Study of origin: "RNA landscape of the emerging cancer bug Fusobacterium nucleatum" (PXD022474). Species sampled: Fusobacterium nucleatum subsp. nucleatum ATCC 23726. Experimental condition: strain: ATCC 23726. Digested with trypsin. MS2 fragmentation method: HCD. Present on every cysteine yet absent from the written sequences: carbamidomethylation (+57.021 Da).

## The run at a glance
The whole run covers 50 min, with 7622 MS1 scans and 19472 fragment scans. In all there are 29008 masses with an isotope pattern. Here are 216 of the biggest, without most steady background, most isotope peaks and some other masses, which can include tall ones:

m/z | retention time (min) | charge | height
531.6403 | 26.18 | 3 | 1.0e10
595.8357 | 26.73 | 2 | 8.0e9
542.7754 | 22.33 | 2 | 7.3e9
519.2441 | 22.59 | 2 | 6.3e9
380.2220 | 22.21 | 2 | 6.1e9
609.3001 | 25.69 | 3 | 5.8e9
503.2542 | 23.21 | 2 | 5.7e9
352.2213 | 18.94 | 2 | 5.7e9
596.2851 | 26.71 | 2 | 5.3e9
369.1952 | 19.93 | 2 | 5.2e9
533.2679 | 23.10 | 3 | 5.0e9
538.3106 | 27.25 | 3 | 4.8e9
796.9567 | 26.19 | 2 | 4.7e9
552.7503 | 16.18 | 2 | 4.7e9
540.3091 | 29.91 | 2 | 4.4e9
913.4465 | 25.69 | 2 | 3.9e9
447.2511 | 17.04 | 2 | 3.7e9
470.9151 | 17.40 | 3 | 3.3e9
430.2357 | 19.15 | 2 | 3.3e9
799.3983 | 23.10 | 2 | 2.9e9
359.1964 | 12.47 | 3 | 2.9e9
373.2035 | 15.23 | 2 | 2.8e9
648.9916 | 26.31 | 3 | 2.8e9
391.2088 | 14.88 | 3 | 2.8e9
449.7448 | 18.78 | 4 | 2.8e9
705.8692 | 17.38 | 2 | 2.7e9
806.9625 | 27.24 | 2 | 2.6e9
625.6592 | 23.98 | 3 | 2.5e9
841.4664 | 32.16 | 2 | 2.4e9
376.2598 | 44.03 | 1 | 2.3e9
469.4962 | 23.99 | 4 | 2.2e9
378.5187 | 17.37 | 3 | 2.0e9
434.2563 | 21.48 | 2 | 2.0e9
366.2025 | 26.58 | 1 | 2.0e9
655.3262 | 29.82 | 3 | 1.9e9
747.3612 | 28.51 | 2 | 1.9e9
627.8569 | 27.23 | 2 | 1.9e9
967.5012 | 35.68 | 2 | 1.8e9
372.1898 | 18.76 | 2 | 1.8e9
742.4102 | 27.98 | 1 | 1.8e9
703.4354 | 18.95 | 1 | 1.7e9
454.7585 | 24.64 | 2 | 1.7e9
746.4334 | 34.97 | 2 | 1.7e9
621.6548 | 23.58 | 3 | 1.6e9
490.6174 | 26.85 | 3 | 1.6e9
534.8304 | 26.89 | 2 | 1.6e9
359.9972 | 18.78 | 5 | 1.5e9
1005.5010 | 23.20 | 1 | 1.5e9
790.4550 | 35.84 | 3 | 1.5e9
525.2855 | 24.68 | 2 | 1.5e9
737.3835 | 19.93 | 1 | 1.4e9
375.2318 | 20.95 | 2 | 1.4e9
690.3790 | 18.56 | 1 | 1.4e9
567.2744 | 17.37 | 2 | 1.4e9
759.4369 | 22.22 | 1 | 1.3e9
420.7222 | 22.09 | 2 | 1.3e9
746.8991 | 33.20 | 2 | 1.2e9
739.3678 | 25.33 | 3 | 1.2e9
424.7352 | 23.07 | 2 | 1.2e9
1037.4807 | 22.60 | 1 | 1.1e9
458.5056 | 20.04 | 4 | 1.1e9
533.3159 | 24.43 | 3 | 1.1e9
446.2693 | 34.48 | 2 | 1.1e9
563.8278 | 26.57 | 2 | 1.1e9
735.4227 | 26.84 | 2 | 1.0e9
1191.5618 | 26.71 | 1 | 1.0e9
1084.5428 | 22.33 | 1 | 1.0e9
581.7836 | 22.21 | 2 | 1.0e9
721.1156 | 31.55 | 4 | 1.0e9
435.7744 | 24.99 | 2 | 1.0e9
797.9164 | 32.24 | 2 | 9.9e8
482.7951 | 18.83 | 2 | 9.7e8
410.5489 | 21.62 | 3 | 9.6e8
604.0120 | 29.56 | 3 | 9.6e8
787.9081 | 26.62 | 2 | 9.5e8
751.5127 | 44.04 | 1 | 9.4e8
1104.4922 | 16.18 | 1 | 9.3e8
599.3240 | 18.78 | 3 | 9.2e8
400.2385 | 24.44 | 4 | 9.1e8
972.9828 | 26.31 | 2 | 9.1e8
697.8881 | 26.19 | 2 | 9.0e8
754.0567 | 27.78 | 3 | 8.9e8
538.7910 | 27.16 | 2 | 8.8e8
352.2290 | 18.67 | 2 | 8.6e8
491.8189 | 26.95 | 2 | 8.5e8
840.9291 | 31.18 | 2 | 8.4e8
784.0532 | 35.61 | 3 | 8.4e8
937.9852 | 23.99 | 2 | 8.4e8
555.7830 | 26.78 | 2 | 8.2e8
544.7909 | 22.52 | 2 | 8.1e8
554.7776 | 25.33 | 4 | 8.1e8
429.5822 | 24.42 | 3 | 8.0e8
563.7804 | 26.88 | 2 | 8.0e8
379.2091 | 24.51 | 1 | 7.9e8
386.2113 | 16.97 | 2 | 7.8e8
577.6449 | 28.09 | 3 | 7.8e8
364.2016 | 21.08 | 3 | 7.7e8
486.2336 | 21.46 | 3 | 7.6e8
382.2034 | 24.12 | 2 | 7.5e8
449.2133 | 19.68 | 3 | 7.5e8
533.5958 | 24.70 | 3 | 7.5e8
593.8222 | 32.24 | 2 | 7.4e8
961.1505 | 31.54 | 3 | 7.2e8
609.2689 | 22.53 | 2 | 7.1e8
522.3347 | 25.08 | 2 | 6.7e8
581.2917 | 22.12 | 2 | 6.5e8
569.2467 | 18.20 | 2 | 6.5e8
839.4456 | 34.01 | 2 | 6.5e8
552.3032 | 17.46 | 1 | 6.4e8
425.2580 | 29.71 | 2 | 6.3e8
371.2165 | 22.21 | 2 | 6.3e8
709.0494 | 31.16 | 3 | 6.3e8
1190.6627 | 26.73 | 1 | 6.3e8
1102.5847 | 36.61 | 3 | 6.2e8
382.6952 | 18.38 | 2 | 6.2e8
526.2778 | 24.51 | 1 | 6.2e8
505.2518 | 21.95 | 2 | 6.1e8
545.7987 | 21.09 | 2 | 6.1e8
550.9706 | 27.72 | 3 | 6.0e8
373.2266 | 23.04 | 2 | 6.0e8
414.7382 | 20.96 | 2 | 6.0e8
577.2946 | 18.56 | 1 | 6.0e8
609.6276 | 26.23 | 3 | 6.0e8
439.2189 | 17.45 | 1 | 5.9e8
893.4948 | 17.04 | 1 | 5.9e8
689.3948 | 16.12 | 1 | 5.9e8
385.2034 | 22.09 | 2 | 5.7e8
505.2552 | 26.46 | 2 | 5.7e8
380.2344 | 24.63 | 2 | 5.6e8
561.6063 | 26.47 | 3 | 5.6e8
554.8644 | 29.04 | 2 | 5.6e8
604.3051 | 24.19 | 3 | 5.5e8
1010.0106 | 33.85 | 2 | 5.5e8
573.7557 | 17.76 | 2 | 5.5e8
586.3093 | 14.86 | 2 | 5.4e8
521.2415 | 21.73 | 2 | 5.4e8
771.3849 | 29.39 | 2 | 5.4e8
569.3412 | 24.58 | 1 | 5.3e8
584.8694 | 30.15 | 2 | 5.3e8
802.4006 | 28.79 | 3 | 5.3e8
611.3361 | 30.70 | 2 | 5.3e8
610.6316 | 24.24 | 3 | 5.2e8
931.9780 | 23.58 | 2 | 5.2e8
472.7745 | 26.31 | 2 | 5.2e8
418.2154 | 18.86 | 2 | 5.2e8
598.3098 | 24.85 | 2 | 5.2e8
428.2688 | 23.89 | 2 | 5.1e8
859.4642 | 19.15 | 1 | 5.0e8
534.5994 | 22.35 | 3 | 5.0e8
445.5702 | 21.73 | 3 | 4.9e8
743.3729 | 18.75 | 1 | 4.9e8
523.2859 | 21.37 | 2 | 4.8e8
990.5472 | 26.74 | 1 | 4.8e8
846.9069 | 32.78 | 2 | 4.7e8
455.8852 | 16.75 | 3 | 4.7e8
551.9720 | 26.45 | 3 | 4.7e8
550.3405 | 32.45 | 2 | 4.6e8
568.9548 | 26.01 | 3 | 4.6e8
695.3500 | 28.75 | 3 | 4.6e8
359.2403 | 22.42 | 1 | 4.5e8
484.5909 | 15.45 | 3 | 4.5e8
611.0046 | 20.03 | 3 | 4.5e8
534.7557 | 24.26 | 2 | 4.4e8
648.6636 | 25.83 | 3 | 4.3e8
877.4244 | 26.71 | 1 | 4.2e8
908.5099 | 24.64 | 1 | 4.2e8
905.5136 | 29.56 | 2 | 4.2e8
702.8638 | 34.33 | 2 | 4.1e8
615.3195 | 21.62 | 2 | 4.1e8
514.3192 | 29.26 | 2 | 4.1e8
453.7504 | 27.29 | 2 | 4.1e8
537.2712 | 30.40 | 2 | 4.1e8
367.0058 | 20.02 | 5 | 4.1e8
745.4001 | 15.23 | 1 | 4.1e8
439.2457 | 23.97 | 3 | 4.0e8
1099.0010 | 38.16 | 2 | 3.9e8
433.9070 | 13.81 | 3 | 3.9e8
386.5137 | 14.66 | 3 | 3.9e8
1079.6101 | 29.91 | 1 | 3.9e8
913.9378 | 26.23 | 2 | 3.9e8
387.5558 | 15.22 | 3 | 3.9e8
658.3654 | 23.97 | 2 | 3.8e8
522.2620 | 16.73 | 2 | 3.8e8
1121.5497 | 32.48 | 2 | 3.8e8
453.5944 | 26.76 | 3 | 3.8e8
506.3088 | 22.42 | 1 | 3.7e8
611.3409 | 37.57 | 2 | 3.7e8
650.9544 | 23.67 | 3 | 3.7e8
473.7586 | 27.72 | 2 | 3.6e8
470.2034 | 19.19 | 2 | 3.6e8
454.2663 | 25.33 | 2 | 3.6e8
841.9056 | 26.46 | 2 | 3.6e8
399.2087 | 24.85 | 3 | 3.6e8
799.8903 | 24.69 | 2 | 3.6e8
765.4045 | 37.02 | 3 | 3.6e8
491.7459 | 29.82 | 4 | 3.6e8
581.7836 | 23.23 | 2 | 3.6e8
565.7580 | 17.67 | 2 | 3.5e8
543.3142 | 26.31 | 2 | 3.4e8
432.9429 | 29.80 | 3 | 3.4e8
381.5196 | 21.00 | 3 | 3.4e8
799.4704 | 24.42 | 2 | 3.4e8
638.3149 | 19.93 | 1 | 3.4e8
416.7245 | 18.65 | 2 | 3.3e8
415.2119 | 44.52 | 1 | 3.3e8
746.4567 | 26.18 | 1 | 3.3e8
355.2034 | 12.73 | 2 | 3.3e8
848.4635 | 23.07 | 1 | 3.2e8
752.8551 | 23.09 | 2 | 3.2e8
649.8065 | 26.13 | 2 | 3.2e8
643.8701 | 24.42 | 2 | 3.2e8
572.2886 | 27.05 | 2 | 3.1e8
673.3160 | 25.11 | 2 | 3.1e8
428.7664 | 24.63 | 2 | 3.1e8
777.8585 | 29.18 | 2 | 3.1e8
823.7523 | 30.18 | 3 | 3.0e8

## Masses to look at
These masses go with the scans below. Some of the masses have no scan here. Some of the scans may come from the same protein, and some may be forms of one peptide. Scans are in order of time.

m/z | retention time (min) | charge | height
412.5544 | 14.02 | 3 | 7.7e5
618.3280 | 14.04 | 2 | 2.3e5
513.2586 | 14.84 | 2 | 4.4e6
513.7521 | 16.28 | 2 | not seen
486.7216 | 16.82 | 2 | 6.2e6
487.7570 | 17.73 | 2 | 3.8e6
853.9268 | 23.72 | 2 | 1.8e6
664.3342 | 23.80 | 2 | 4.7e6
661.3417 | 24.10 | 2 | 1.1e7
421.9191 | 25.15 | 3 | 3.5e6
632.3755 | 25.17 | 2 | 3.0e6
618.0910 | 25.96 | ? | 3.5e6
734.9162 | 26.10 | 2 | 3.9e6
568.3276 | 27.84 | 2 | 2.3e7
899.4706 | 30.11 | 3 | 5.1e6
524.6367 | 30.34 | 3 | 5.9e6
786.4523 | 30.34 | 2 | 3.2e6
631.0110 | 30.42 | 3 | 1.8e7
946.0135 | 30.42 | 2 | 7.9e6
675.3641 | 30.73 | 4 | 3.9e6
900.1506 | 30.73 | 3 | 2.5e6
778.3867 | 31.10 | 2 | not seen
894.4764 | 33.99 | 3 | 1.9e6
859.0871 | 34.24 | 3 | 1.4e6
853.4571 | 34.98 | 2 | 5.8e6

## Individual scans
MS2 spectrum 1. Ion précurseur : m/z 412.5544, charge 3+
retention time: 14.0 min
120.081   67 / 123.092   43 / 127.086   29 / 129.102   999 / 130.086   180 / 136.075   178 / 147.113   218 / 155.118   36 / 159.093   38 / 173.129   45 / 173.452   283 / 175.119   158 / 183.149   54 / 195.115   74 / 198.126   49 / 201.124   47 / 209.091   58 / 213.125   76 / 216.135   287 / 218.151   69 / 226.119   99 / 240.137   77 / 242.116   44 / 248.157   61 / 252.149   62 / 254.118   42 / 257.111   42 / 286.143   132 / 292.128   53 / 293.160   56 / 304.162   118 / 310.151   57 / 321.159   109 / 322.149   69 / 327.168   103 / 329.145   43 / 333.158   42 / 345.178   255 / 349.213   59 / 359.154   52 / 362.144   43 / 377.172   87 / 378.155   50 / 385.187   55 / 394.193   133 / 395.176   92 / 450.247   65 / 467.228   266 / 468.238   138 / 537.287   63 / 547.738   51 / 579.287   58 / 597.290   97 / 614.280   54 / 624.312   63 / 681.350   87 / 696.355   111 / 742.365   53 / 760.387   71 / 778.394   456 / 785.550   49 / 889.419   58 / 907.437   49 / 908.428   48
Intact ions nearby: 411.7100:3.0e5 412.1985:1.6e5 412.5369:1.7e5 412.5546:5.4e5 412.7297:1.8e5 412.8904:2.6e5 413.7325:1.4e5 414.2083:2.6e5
Sequence: ISKEPGSSTTTK (99%)
Interpreted peaks: 147.11: y1; 248.16: y2; 349.21: y3; 450.25: y4; 537.29: y5; 624.31: y6; 681.35: y7; 778.39: y8; 907.44: y9; 201.12: b2; 129.10: y1-H2O; 130.09: y1-NH3; 760.39: y8-H2O; 889.42: y9-H2O; 385.19: b8-NH3²⁺; 173.13: a2; 242.12: int PGS; 327.17: int SKE-H2O; 329.15: int PGSS; 345.18: int SKE

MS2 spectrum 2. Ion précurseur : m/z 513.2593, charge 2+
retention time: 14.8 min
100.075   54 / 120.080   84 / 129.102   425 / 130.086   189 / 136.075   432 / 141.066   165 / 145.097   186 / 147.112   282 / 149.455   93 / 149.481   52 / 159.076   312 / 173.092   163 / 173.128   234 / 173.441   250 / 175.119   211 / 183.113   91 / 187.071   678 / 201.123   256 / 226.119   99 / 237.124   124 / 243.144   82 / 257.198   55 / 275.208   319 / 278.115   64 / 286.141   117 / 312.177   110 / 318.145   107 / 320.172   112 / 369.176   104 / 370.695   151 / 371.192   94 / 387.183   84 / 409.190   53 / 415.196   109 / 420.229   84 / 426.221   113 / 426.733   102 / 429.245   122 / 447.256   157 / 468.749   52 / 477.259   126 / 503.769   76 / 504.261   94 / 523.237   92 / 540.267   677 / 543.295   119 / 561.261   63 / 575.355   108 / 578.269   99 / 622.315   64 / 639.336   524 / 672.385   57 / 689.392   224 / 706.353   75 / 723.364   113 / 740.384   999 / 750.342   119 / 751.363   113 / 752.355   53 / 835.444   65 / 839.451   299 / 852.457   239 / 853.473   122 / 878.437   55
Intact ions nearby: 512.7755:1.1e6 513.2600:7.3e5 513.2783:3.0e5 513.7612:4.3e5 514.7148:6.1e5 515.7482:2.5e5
Sequence: GEVTVNNHR (99%)
Interpreted peaks: 175.12: y1; 312.18: y2; 426.22: y3; 540.27: y4; 639.34: y5; 320.17: y5²⁺; 740.38: y6; 370.70: y6²⁺; 839.45: y7; 420.23: y7²⁺; 187.07: b2; 286.14: b3; 387.18: b4; 409.19: y3-NH3; 523.24: y4-NH3; 622.32: y5-NH3; 723.36: y6-NH3; 369.18: b4-H2O; 159.08: a2; 504.26: parent-H2O²⁺; 173.13: int VT-CO; 183.11: int VT-H2O; 201.12: int VT

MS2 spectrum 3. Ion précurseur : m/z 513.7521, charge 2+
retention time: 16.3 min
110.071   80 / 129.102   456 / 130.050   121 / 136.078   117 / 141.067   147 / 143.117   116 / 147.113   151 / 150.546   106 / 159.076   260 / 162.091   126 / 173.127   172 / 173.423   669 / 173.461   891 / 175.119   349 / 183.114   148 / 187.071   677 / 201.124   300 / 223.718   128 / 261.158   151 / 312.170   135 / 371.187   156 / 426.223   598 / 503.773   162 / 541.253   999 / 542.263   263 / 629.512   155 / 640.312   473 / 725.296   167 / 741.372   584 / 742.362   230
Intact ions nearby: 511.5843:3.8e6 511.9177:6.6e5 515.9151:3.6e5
Against scan 2, this peptide measures about 0.99 Da heavier. Shared peaks include that scan's b2, y1 and y3. Shifted by that mass, divided by the ion's charge: scan 2's y4 to 541.25, y5 to 640.31, y6 to 741.37, y6²⁺ to 371.19.
Sequence: GEVTVN(+0.98)NHR (98%)
Interpreted peaks: 175.12: y1; 426.22: y3; 541.25: y4; 640.31: y5; 741.37: y6; 371.19: y6²⁺; 187.07: b2; 159.08: a2; 173.13: int VT-CO; 183.11: int VT-H2O; 201.12: int VT; 110.07: immonium H

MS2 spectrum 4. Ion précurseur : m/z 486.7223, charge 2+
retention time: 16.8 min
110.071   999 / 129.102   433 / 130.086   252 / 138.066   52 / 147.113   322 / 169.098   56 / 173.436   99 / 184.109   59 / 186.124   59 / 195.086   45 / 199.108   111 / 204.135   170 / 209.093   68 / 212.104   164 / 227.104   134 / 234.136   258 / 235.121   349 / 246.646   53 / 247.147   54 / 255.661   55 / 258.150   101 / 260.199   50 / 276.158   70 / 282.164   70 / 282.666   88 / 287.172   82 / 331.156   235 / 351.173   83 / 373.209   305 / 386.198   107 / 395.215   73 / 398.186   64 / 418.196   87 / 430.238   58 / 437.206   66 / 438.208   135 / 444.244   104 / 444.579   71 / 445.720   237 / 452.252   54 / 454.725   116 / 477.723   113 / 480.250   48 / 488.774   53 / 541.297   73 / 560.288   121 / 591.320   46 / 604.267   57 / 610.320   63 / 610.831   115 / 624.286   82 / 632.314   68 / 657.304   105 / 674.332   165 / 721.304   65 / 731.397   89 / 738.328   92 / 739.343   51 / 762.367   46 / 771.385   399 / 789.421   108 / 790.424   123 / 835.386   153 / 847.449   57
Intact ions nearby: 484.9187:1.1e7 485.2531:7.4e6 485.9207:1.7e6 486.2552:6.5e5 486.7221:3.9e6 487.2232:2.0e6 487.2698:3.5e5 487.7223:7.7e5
Sequence: HPNWSM(+15.99)GK (99%)
Interpreted peaks: 147.11: y1; 204.14: y2; 351.17: y3; 438.21: y4; 624.29: y5; 738.33: y6; 835.39: y7; 418.20: y7²⁺; 235.12: b2; 129.10: y1-H2O; 130.09: y1-NH3; 186.12: y2-H2O; 287.17: y3-CH4SO; 560.29: y5-CH4SO; 674.33: y6-CH4SO; 721.30: y6-NH3; 771.39: y7-CH4SO; 386.20: y7-CH4SO²⁺; 331.16: b3-H2O; 604.27: b5-H2O; 454.73: parent-CH4SO²⁺; 477.72: parent-H2O²⁺; 398.19: int PNW; 110.07: immonium H

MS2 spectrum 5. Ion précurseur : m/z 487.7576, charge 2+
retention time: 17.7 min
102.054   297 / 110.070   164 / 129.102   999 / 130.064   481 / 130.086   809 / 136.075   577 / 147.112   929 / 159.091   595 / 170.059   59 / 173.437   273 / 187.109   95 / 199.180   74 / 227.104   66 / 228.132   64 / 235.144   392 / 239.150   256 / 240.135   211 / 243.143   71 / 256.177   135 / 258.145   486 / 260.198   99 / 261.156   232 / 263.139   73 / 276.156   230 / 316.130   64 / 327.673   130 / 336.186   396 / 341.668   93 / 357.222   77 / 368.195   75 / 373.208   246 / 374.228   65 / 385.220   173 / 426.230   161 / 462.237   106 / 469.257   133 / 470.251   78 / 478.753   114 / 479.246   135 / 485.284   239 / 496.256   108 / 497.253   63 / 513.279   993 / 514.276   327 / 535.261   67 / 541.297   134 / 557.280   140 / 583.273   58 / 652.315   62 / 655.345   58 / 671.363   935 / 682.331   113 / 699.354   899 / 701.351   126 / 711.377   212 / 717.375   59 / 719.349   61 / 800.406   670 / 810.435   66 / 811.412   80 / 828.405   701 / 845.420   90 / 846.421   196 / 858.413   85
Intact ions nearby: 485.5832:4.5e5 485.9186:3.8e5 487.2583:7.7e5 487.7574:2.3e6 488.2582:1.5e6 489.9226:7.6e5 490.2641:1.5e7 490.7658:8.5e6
Sequence: VREQWEK (98%)
Interpreted peaks: 147.11: y1; 276.16: y2; 462.24: y3; 719.35: y5; 256.18: b2; 385.22: b3; 513.28: b4; 699.35: b5; 828.41: b6; 129.10: y1-H2O; 130.09: y1-NH3; 258.15: y2-H2O; 858.41: y6-NH3; 239.15: b2-NH3; 368.20: b3-NH3; 496.26: b4-NH3; 682.33: b5-NH3; 341.67: b5-NH3²⁺; 357.22: a3; 485.28: a4; 671.36: a5; 800.41: a6; 478.75: parent-H2O²⁺; 479.25: parent-NH3²⁺; 316.13: int WE; 102.05: immonium E; 159.09: immonium W

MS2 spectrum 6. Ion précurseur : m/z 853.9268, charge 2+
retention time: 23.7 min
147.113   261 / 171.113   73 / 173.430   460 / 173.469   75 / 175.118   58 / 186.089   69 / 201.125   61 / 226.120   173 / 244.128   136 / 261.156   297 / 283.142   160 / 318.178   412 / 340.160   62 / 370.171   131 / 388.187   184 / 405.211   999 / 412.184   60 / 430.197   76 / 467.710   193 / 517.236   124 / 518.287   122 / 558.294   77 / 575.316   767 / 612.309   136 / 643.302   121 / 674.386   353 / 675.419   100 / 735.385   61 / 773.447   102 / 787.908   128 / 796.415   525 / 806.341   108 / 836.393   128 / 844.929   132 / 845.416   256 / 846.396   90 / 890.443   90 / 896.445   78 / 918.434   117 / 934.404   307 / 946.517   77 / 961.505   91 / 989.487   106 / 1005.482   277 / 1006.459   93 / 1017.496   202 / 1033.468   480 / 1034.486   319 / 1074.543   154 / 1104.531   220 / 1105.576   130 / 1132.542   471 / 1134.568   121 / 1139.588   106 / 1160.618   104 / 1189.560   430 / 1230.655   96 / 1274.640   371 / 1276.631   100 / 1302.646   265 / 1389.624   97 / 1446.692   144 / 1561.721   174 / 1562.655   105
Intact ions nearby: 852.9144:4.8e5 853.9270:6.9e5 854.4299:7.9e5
Sequence: N(+0.98)NREQYQVVGISGNK (95%)
Interpreted peaks: 147.11: y1; 261.16: y2; 318.18: y3; 405.21: y4; 518.29: y5; 575.32: y6; 674.39: y7; 773.45: y8; 796.42: y14²⁺; 806.34: b6; 934.40: b7; 467.71: b7²⁺; 1033.47: b8; 517.24: b8²⁺; 1132.54: b9; 1189.56: b10; 1302.65: b11; 1446.69: b13; 244.13: y2-NH3; 388.19: y4-NH3; 558.29: y6-NH3; 787.91: y14-NH3²⁺; 1005.48: a8; 844.93: parent-H2O²⁺; 845.42: parent-NH3²⁺; 171.11: int GI; 201.13: int IS

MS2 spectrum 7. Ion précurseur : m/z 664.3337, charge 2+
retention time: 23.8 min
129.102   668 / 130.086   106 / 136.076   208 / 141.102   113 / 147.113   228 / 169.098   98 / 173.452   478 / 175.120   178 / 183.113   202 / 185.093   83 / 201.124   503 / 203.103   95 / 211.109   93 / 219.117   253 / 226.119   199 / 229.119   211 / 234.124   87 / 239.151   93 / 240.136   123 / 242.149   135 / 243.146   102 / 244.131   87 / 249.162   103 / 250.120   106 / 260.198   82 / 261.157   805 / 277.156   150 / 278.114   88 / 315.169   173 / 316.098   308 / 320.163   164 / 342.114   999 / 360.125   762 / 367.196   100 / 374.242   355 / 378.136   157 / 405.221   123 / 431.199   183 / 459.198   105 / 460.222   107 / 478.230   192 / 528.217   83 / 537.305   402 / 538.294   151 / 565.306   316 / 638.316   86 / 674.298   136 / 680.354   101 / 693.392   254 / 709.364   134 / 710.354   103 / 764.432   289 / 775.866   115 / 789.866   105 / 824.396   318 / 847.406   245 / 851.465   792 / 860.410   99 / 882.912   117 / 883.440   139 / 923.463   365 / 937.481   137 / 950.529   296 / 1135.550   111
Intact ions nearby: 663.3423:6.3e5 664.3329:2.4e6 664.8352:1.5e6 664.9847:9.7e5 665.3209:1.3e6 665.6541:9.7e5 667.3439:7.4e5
Sequence: ETM(+15.99)VSAGVYINK (99%)
Interpreted peaks: 147.11: y1; 261.16: y2; 374.24: y3; 537.31: y4; 693.39: y6; 764.43: y7; 851.47: y8; 950.53: y9; 378.14: b3; 129.10: y1-H2O; 130.09: y1-NH3; 243.15: y2-H2O; 244.13: y2-NH3; 360.13: b3-H2O; 459.20: b4-H2O; 203.10: a2; 315.17: int VSAG; 320.16: int GVY; 136.08: immonium Y

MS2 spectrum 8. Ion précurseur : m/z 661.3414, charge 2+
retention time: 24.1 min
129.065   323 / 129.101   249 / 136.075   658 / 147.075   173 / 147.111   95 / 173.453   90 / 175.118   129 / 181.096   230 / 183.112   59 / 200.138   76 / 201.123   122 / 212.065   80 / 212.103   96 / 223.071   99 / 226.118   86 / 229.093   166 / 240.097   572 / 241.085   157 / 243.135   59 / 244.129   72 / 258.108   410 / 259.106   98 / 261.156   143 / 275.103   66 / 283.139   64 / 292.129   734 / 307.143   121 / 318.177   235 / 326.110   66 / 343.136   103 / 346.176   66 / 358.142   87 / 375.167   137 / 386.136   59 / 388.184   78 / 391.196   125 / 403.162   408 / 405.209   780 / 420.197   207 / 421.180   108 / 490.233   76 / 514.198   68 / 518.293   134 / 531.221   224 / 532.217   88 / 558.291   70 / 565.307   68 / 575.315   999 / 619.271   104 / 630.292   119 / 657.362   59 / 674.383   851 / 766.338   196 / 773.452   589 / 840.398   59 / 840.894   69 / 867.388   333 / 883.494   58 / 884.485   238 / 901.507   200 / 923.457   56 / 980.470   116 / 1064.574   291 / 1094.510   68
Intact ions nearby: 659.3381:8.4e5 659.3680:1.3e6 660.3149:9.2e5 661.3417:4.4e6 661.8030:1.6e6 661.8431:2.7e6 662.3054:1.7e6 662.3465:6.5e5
Relative to scan 6, this peptide measures about 385.17 Da lighter. Shared peaks include that scan's y1, y2, y3, y4, y5, y6, y7 and y8.
Sequence: EQYQVVGISGNK (99%)
Interpreted peaks: 147.11: y1; 261.16: y2; 318.18: y3; 405.21: y4; 518.29: y5; 575.32: y6; 674.38: y7; 773.45: y8; 901.51: y9; 1064.57: y10; 258.11: b2; 129.10: y1-H2O; 244.13: y2-NH3; 388.18: y4-NH3; 558.29: y6-NH3; 657.36: y7-NH3; 883.49: y9-H2O; 884.49: y9-NH3; 240.10: b2-H2O; 241.09: b2-NH3; 403.16: b3-H2O; 531.22: b4-H2O; 630.29: b5-H2O; 183.11: int IS-H2O; 201.12: int IS; 259.11: int SGN; 292.13: int QY; 391.20: int YQV; 136.08: immonium Y

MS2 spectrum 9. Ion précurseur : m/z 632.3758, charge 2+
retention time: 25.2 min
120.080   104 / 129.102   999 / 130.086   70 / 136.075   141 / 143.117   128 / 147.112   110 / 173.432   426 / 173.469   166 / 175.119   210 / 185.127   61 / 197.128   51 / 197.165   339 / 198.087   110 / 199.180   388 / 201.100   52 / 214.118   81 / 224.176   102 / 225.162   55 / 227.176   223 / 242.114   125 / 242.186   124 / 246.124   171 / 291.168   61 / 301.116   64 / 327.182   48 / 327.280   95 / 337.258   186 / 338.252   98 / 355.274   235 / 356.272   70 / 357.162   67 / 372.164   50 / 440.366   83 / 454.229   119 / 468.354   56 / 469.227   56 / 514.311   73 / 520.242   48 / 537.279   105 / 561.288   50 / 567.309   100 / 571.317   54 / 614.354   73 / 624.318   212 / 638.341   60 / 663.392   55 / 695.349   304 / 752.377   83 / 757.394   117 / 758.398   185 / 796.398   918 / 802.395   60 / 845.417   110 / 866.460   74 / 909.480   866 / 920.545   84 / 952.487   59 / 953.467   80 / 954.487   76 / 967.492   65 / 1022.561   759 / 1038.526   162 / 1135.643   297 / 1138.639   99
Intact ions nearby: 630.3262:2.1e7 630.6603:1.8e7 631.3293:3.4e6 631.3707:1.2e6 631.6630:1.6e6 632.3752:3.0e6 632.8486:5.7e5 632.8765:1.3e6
Sequence: KLIITASGGTFR (99%)
Interpreted peaks: 175.12: y1; 537.28: y5; 624.32: y6; 695.35: y7; 796.40: y8; 909.48: y9; 1022.56: y10; 1135.64: y11; 242.19: b2; 355.27: b3; 468.35: b4; 224.18: b2-H2O; 225.16: b2-NH3; 337.26: b3-H2O; 327.28: a3; 199.18: int LI-CO; 227.18: int LI; 120.08: immonium F

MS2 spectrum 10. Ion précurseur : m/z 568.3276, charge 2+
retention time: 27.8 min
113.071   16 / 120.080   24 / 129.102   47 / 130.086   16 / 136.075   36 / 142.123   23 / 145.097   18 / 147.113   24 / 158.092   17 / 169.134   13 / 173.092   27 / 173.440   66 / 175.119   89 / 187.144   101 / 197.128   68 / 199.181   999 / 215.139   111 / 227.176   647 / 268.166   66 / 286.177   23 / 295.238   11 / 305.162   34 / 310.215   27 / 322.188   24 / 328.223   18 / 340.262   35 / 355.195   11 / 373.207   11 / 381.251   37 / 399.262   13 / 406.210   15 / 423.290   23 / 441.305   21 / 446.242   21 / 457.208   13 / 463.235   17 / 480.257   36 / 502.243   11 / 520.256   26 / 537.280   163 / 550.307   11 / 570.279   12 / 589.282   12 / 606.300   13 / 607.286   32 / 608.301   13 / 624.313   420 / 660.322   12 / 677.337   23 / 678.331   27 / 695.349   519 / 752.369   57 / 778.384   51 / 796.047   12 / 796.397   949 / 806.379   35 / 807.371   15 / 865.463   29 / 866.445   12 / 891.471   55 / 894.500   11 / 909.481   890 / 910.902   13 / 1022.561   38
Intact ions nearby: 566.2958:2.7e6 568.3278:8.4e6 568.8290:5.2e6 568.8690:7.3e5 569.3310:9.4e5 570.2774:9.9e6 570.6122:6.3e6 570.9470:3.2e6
Relative to scan 9, the neutral mass is about 128.10 Da lighter. Recurring here: scan 9's y1, y5, y6, y7, y8, y9 and y10. Moved by the same mass: that scan's b3 to 227.18 (b2 here), b4 to 340.26 (b3 here).
Sequence: LIITASGGTFR (99%)
Interpreted peaks: 175.12: y1; 322.19: y2; 480.26: y4; 537.28: y5; 624.31: y6; 695.35: y7; 796.40: y8; 909.48: y9; 1022.56: y10; 227.18: b2; 340.26: b3; 441.31: b4; 158.09: y1-NH3; 305.16: y2-NH3; 406.21: y3-NH3; 463.24: y4-NH3; 520.26: y5-NH3; 606.30: y6-H2O; 607.29: y6-NH3; 677.34: y7-H2O; 778.38: y8-H2O; 891.47: y9-H2O; 446.24: y9-H2O²⁺; 199.18: a2; 145.10: int TA-CO; 173.09: int TA; 187.14: int IT-CO; 197.13: int IT-H2O; 215.14: int IT; 268.17: int ITA-H2O; 286.18: int ITA; 310.22: int IIT-H2O; 328.22: int IIT; 373.21: int ITAS; 399.26: int IITA; 120.08: immonium F

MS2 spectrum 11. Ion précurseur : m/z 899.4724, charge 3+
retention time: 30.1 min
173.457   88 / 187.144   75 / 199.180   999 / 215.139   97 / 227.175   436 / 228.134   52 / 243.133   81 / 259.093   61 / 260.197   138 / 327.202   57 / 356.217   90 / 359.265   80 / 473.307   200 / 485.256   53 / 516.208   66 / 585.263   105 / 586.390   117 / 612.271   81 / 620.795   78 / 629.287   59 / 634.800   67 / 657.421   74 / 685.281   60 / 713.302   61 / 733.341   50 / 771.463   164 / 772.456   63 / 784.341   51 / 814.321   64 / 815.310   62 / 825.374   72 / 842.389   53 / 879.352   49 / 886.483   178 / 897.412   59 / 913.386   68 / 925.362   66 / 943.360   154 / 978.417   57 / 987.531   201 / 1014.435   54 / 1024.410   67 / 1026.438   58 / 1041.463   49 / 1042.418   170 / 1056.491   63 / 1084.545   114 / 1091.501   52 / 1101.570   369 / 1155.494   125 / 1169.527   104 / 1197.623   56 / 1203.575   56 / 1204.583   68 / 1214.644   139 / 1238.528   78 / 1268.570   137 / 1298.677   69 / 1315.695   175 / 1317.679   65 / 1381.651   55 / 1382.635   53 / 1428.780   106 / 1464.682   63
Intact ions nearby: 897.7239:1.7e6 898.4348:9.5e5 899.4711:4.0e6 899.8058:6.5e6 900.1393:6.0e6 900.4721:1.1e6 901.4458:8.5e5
Sequence: IIEEAM(+15.99)NSHQVLTLNTDNALNVIK (99%)
Interpreted peaks: 260.20: y2; 359.27: y3; 473.31: y4; 586.39: y5; 657.42: y6; 771.46: y7; 886.48: y8; 987.53: y9; 1101.57: y10; 1214.64: y11; 1315.70: y12; 1428.78: y13; 227.18: b2; 356.22: b3; 485.26: b4; 1041.46: b9; 1169.53: b10; 585.26: b10²⁺; 1268.57: b11; 634.80: b11²⁺; 1381.65: b12; 1084.55: y10-NH3; 1197.62: y11-NH3; 1298.68: y12-NH3; 1204.58: b11-CH4SO; 1317.68: b12-CH4SO; 1464.68: b13-H2O; 733.34: b13-NH3²⁺; 199.18: a2; 187.14: int LT-CO; 215.14: int LT; 228.13: int QV; 243.13: int IE; 259.09: int EE; 327.20: int LNV

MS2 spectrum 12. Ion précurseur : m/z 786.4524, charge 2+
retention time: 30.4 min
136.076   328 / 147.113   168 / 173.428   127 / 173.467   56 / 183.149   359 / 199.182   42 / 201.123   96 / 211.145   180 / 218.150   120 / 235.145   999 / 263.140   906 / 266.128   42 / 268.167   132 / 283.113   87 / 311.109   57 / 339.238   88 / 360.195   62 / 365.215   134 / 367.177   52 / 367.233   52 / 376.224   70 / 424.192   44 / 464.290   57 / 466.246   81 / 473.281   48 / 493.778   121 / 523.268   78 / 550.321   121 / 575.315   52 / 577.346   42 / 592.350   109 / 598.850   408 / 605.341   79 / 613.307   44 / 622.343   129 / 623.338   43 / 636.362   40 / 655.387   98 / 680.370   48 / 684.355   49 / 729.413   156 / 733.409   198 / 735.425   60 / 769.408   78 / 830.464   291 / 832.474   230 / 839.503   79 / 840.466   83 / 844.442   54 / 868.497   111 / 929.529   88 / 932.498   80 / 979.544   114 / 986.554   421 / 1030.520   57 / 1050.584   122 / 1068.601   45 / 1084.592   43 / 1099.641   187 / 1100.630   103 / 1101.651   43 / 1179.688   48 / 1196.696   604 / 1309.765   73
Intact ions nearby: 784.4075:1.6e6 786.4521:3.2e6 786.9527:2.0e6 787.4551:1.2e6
Sequence: YVLPLGVTHQVFAK (99%)
Interpreted peaks: 147.11: y1; 218.15: y2; 365.22: y3; 464.29: y4; 592.35: y5; 729.41: y6; 830.46: y7; 929.53: y8; 986.55: y9; 493.78: y9²⁺; 1099.64: y10; 550.32: y10²⁺; 1196.70: y11; 598.85: y11²⁺; 1309.77: y12; 655.39: y12²⁺; 263.14: b2; 376.22: b3; 473.28: b4; 201.12: y2-NH3; 575.32: y5-NH3; 235.15: a2; 183.15: int LP-CO; 211.15: int LP; 266.13: int HQ; 268.17: int PLG; 367.18: int THQ; 466.25: int VTHQ; 605.34: int PLGVTH; 136.08: immonium Y

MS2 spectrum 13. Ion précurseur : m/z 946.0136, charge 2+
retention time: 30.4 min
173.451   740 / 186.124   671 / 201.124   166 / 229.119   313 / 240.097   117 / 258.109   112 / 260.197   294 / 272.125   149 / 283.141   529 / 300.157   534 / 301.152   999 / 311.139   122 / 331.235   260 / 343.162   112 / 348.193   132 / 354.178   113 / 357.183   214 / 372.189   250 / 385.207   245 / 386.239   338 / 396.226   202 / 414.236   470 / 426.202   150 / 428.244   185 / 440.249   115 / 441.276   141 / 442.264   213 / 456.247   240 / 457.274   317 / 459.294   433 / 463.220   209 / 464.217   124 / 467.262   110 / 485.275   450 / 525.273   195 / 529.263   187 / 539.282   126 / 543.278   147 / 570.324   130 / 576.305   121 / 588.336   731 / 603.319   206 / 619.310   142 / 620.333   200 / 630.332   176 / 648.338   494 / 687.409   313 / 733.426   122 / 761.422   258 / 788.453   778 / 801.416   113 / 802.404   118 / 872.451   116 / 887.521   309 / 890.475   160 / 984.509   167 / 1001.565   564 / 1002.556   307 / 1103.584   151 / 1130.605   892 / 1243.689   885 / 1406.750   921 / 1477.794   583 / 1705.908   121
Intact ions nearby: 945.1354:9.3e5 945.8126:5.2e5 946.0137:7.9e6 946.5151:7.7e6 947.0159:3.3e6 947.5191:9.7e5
Sequence: GKDLAYLENVTVEQALK (99%)
Interpreted peaks: 260.20: y2; 331.24: y3; 459.29: y4; 588.34: y5; 687.41: y6; 788.45: y7; 887.52: y8; 1001.57: y9; 1130.61: y10; 1243.69: y11; 1406.75: y12; 1477.79: y13; 1705.91: y15; 186.12: b2; 301.15: b3; 414.24: b4; 485.28: b5; 648.34: b6; 761.42: b7; 1103.58: b10; 442.26: y4-NH3; 570.32: y5-H2O; 283.14: b3-H2O; 396.23: b4-H2O; 467.26: b5-H2O; 630.33: b6-H2O; 872.45: b8-H2O; 386.24: a4; 733.43: a7; 201.12: int VT; 229.12: int DL; 240.10: int EQ-H2O; 258.11: int EQ; 300.16: int DLA; 343.16: int ENV; 348.19: int LAY; 456.25: int LENV; 463.22: int DLAY

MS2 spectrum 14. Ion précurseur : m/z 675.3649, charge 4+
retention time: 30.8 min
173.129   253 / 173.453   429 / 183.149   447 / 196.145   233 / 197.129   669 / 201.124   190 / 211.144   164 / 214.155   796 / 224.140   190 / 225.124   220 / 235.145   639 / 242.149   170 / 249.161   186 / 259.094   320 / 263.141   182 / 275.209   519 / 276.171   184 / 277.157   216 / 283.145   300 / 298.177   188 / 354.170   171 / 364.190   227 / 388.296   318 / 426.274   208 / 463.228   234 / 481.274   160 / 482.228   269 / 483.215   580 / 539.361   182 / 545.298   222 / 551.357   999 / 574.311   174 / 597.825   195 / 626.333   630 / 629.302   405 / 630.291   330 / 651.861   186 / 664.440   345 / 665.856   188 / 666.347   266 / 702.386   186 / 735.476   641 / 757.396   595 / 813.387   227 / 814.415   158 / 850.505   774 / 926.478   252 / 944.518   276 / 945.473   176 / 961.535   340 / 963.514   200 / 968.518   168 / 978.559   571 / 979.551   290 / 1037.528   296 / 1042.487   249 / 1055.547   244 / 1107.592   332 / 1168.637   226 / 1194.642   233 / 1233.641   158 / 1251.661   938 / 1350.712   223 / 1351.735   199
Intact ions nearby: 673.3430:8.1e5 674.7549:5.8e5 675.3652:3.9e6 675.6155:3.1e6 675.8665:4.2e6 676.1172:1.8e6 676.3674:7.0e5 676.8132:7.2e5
Sequence: QIEEFKPISIYVGSEQDAIYLKK (99%)
Interpreted peaks: 275.21: y2; 388.30: y3; 551.36: y4; 664.44: y5; 735.48: y6; 850.51: y7; 978.56: y8; 1107.59: y9; 1194.64: y10; 597.83: y10²⁺; 1251.66: y11; 626.33: y11²⁺; 1350.71: y12; 757.40: y13²⁺; 242.15: b2; 961.54: y8-NH3; 481.27: y8-NH3²⁺; 545.30: y9-H2O²⁺; 1233.64: y11-H2O; 224.14: b2-H2O; 225.12: b2-NH3; 354.17: b3-NH3; 482.23: b4-H2O; 483.22: b4-NH3; 629.30: b5-H2O; 968.52: b8-NH3; 1055.55: b9-NH3; 1168.64: b10-NH3; 665.86: b11-H2O²⁺; 666.35: b11-NH3²⁺; 214.16: a2; 173.13: int IS-CO; 183.15: int PI-CO; 201.12: int IS; 211.14: int PI; 235.15: int YV-CO; 249.16: int IY-CO; 259.09: int EE; 263.14: int YV; 276.17: int FK; 277.16: int IY; 298.18: int PIS; 364.19: int SIY; 426.27: int KPIS

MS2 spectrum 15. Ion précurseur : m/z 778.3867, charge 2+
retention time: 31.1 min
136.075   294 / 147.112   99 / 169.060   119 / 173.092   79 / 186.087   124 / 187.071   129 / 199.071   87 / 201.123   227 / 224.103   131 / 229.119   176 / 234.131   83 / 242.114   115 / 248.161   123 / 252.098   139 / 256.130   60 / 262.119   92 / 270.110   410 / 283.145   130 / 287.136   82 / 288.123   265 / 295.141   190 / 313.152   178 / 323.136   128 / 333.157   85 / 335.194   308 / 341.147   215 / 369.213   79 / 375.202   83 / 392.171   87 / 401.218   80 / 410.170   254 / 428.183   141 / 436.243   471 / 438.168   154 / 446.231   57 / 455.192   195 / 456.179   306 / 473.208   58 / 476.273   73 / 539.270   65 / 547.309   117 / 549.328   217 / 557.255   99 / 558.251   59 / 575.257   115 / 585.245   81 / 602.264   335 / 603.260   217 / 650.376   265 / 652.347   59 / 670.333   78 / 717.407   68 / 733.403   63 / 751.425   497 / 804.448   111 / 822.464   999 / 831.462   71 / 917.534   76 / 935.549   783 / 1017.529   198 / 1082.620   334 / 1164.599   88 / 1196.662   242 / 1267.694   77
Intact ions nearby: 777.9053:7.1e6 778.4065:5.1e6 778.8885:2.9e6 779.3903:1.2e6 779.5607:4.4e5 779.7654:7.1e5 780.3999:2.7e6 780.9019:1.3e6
Sequence: EVYFGENGLAELSK (90%)
Interpreted peaks: 147.11: y1; 476.27: y4; 547.31: y5; 717.41: y7; 831.46: y8; 1017.53: y10; 1164.60: y11; 229.12: b2; 201.12: a2; 136.08: immonium Y
Probable second peptide in the scan: EGTANFLATTLTSTK (2+), giving 187.07: b2; 248.16: y2; 335.19: y3; 436.24: y4; 549.33: y5; 650.38: y6; 751.43: y7; 1196.66: y11; 1267.69: y12

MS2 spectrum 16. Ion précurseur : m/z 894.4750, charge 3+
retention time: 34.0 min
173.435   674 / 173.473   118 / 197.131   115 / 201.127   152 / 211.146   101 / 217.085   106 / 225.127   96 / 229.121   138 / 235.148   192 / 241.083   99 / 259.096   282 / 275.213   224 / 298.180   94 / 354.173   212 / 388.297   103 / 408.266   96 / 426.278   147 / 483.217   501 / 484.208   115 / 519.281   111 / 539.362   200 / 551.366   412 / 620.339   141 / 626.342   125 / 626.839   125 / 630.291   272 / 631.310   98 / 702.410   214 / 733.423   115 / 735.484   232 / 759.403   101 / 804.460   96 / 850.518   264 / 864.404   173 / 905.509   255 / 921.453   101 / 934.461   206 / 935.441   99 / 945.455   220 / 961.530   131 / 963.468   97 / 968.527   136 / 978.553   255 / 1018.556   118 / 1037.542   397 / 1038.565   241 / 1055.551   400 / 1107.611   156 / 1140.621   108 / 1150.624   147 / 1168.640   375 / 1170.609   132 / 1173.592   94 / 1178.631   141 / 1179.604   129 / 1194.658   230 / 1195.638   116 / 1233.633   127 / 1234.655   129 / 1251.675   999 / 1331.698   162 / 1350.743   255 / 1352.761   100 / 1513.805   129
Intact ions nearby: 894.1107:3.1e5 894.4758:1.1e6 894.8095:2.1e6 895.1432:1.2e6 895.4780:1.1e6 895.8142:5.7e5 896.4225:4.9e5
Against scan 14, this peptide measures about 17.03 Da lighter. The peaks in common include scan 14's y4, y6, y7, y8, y9, y10, y11 and y11²⁺. Shifted by that mass: scan 14's b2 to 225.13.
Sequence: (-17.03)-QIEEFKPISIYVGSEQDAIYLKK (99%)
Interpreted peaks: 275.21: y2; 388.30: y3; 551.37: y4; 735.48: y6; 850.52: y7; 978.55: y8; 1107.61: y9; 1194.66: y10; 1251.68: y11; 626.34: y11²⁺; 1350.74: y12; 1513.81: y13; 225.13: b2; 354.17: b3; 483.22: b4; 630.29: b5; 968.53: b8; 1055.55: b9; 1168.64: b10; 1331.70: b11; 961.53: y8-NH3; 1234.66: y11-NH3; 905.51: y16-NH3²⁺; 1037.54: b9-H2O; 519.28: b9-H2O²⁺; 1150.62: b10-H2O; 197.13: a2; 201.13: int IS; 211.15: int PI; 217.09: int SE; 241.08: int EE-H2O; 259.10: int EE; 298.18: int PIS; 426.28: int KPIS; 626.84: y11²⁺ iso1

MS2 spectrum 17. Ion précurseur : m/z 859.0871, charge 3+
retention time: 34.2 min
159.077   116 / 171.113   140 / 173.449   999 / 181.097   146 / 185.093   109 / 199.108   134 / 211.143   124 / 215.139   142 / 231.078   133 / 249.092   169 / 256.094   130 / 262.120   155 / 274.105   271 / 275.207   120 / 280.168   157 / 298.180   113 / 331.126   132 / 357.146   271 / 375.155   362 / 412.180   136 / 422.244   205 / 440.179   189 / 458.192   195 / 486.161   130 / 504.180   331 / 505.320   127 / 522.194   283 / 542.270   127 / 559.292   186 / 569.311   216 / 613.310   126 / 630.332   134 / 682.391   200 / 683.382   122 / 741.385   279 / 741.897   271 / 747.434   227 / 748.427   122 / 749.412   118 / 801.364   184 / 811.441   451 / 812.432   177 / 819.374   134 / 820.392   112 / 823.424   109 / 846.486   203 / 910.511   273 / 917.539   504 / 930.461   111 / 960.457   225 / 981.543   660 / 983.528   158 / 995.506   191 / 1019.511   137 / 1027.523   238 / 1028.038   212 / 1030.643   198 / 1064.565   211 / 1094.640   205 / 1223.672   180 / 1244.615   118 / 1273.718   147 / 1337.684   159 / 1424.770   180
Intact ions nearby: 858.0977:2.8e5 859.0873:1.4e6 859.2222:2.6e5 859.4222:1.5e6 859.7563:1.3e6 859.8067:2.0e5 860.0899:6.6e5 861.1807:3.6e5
Sequence: TGDTM(+15.99)PTVFNASNEIAVELFM(+15.99)KK (99%)
Interpreted peaks: 275.21: y2; 422.24: y3; 569.31: y4; 682.39: y5; 811.44: y6; 910.51: y7; 981.54: y8; 1094.64: y9; 1223.67: y10; 1424.77: y12; 1027.52: y18²⁺; 159.08: b2; 274.11: b3; 375.16: b4; 522.19: b5; 1273.72: y11-CH4SO; 256.09: b3-H2O; 357.15: b4-H2O; 458.19: b5-CH4SO; 504.18: b5-H2O; 331.13: int SNE; 559.29: int PTVFN

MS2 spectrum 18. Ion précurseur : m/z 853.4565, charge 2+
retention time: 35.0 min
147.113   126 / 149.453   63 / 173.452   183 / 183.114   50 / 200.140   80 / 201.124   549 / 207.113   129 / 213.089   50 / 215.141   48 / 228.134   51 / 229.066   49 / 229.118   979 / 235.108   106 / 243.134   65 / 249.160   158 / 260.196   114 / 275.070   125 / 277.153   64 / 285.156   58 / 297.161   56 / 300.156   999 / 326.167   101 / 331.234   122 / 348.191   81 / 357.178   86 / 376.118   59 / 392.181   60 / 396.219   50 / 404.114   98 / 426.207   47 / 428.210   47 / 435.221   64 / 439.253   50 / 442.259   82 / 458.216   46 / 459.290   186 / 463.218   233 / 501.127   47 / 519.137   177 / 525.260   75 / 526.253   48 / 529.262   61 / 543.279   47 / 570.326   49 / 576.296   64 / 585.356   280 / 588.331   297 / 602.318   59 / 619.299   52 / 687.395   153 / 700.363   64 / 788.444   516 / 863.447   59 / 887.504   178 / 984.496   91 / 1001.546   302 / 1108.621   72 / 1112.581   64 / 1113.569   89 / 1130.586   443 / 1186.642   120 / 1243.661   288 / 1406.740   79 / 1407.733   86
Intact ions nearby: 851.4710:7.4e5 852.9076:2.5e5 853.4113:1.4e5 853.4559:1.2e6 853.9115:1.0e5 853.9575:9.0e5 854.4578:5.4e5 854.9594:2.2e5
Compared with scan 13, the neutral mass is about 185.11 Da lighter. Shared peaks include that scan's y5, y6, y7, y8, y9, y10, y11 and y12. Shifted by that mass: that scan's b4 to 229.12 (b2 here), b5 to 300.16 (b3 here), b6 to 463.22 (b4 here), b7 to 576.30 (b5 here).
Sequence: DLAYLENVTVEQALK (99%)
Interpreted peaks: 147.11: y1; 260.20: y2; 331.23: y3; 459.29: y4; 588.33: y5; 687.40: y6; 788.44: y7; 887.50: y8; 1001.55: y9; 1130.59: y10; 1243.66: y11; 1406.74: y12; 229.12: b2; 300.16: b3; 463.22: b4; 576.30: b5; 442.26: y4-NH3; 570.33: y5-H2O; 1112.58: y10-H2O; 1113.57: y10-NH3; 201.12: a2; 435.22: a4; 207.11: int AY-CO; 235.11: int AY; 243.13: int LE; 249.16: int YL-CO; 277.15: int YL; 348.19: int LAY; 428.21: int VEQA; 1407.73: y12 iso1

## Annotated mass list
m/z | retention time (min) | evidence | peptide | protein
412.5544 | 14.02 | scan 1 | ISKEPGSSTTTK | Outer membrane autotransporter barrel domain protein (D5REK4)
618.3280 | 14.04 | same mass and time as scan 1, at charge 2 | ISKEPGSSTTTK | Outer membrane autotransporter barrel domain protein (D5REK4)
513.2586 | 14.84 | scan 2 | GEVTVNNHR | Outer membrane autotransporter barrel domain protein (D5REK4)
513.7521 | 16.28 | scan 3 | GEVTVN(+0.98)NHR | Outer membrane autotransporter barrel domain protein (D5REK4)
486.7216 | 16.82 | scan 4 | HPNWSM(+15.99)GK | dxr
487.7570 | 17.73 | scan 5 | VREQWEK | dxr
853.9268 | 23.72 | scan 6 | N(+0.98)NREQYQVVGISGNK | dxr
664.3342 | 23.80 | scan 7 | ETM(+15.99)VSAGVYINK | dxr
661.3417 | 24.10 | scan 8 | EQYQVVGISGNK | dxr
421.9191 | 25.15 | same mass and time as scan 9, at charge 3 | KLIITASGGTFR | dxr
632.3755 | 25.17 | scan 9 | KLIITASGGTFR | dxr
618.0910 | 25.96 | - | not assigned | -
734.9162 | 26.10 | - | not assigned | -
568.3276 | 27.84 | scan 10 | LIITASGGTFR | dxr
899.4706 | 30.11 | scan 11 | IIEEAM(+15.99)NSHQVLTLNTDNALNVIK | dxr
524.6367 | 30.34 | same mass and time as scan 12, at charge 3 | YVLPLGVTHQVFAK | Outer membrane autotransporter barrel domain protein (D5REK4)
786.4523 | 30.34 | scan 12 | YVLPLGVTHQVFAK | Outer membrane autotransporter barrel domain protein (D5REK4)
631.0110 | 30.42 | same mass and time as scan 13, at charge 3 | GKDLAYLENVTVEQALK | dxr
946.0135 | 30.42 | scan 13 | GKDLAYLENVTVEQALK | dxr
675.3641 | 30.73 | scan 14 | QIEEFKPISIYVGSEQDAIYLKK | dxr
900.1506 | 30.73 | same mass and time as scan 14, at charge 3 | QIEEFKPISIYVGSEQDAIYLKK | dxr
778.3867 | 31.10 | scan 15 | EVYFGENGLAELSK | dxr
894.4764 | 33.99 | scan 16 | (-17.03)-QIEEFKPISIYVGSEQDAIYLKK | dxr
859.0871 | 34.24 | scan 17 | TGDTM(+15.99)PTVFNASNEIAVELFM(+15.99)KK | dxr
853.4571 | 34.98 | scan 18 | DLAYLENVTVEQALK | dxr

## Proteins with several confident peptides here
- Scans 1, 2, 3 and 12: 3 peptides of Outer membrane autotransporter barrel domain protein (HMPREF0397_1639, D5REK4). These scans cover residues 3069-3080, 3273-3281 and 3367-3380 of its 3461 residues.
- Scans 4, 5, 6, 7, 8, 9, 10, 11, 13, 14, 15, 16, 17 and 18: 13 peptides of 1-deoxy-D-xylulose 5-phosphate reductoisomerase (dxr, Q8R622). These scans cover residues 23-37, 45-67, 74-87, 123-134, 168-204, 316-338, 348-371 and 381-387 of its 387 residues.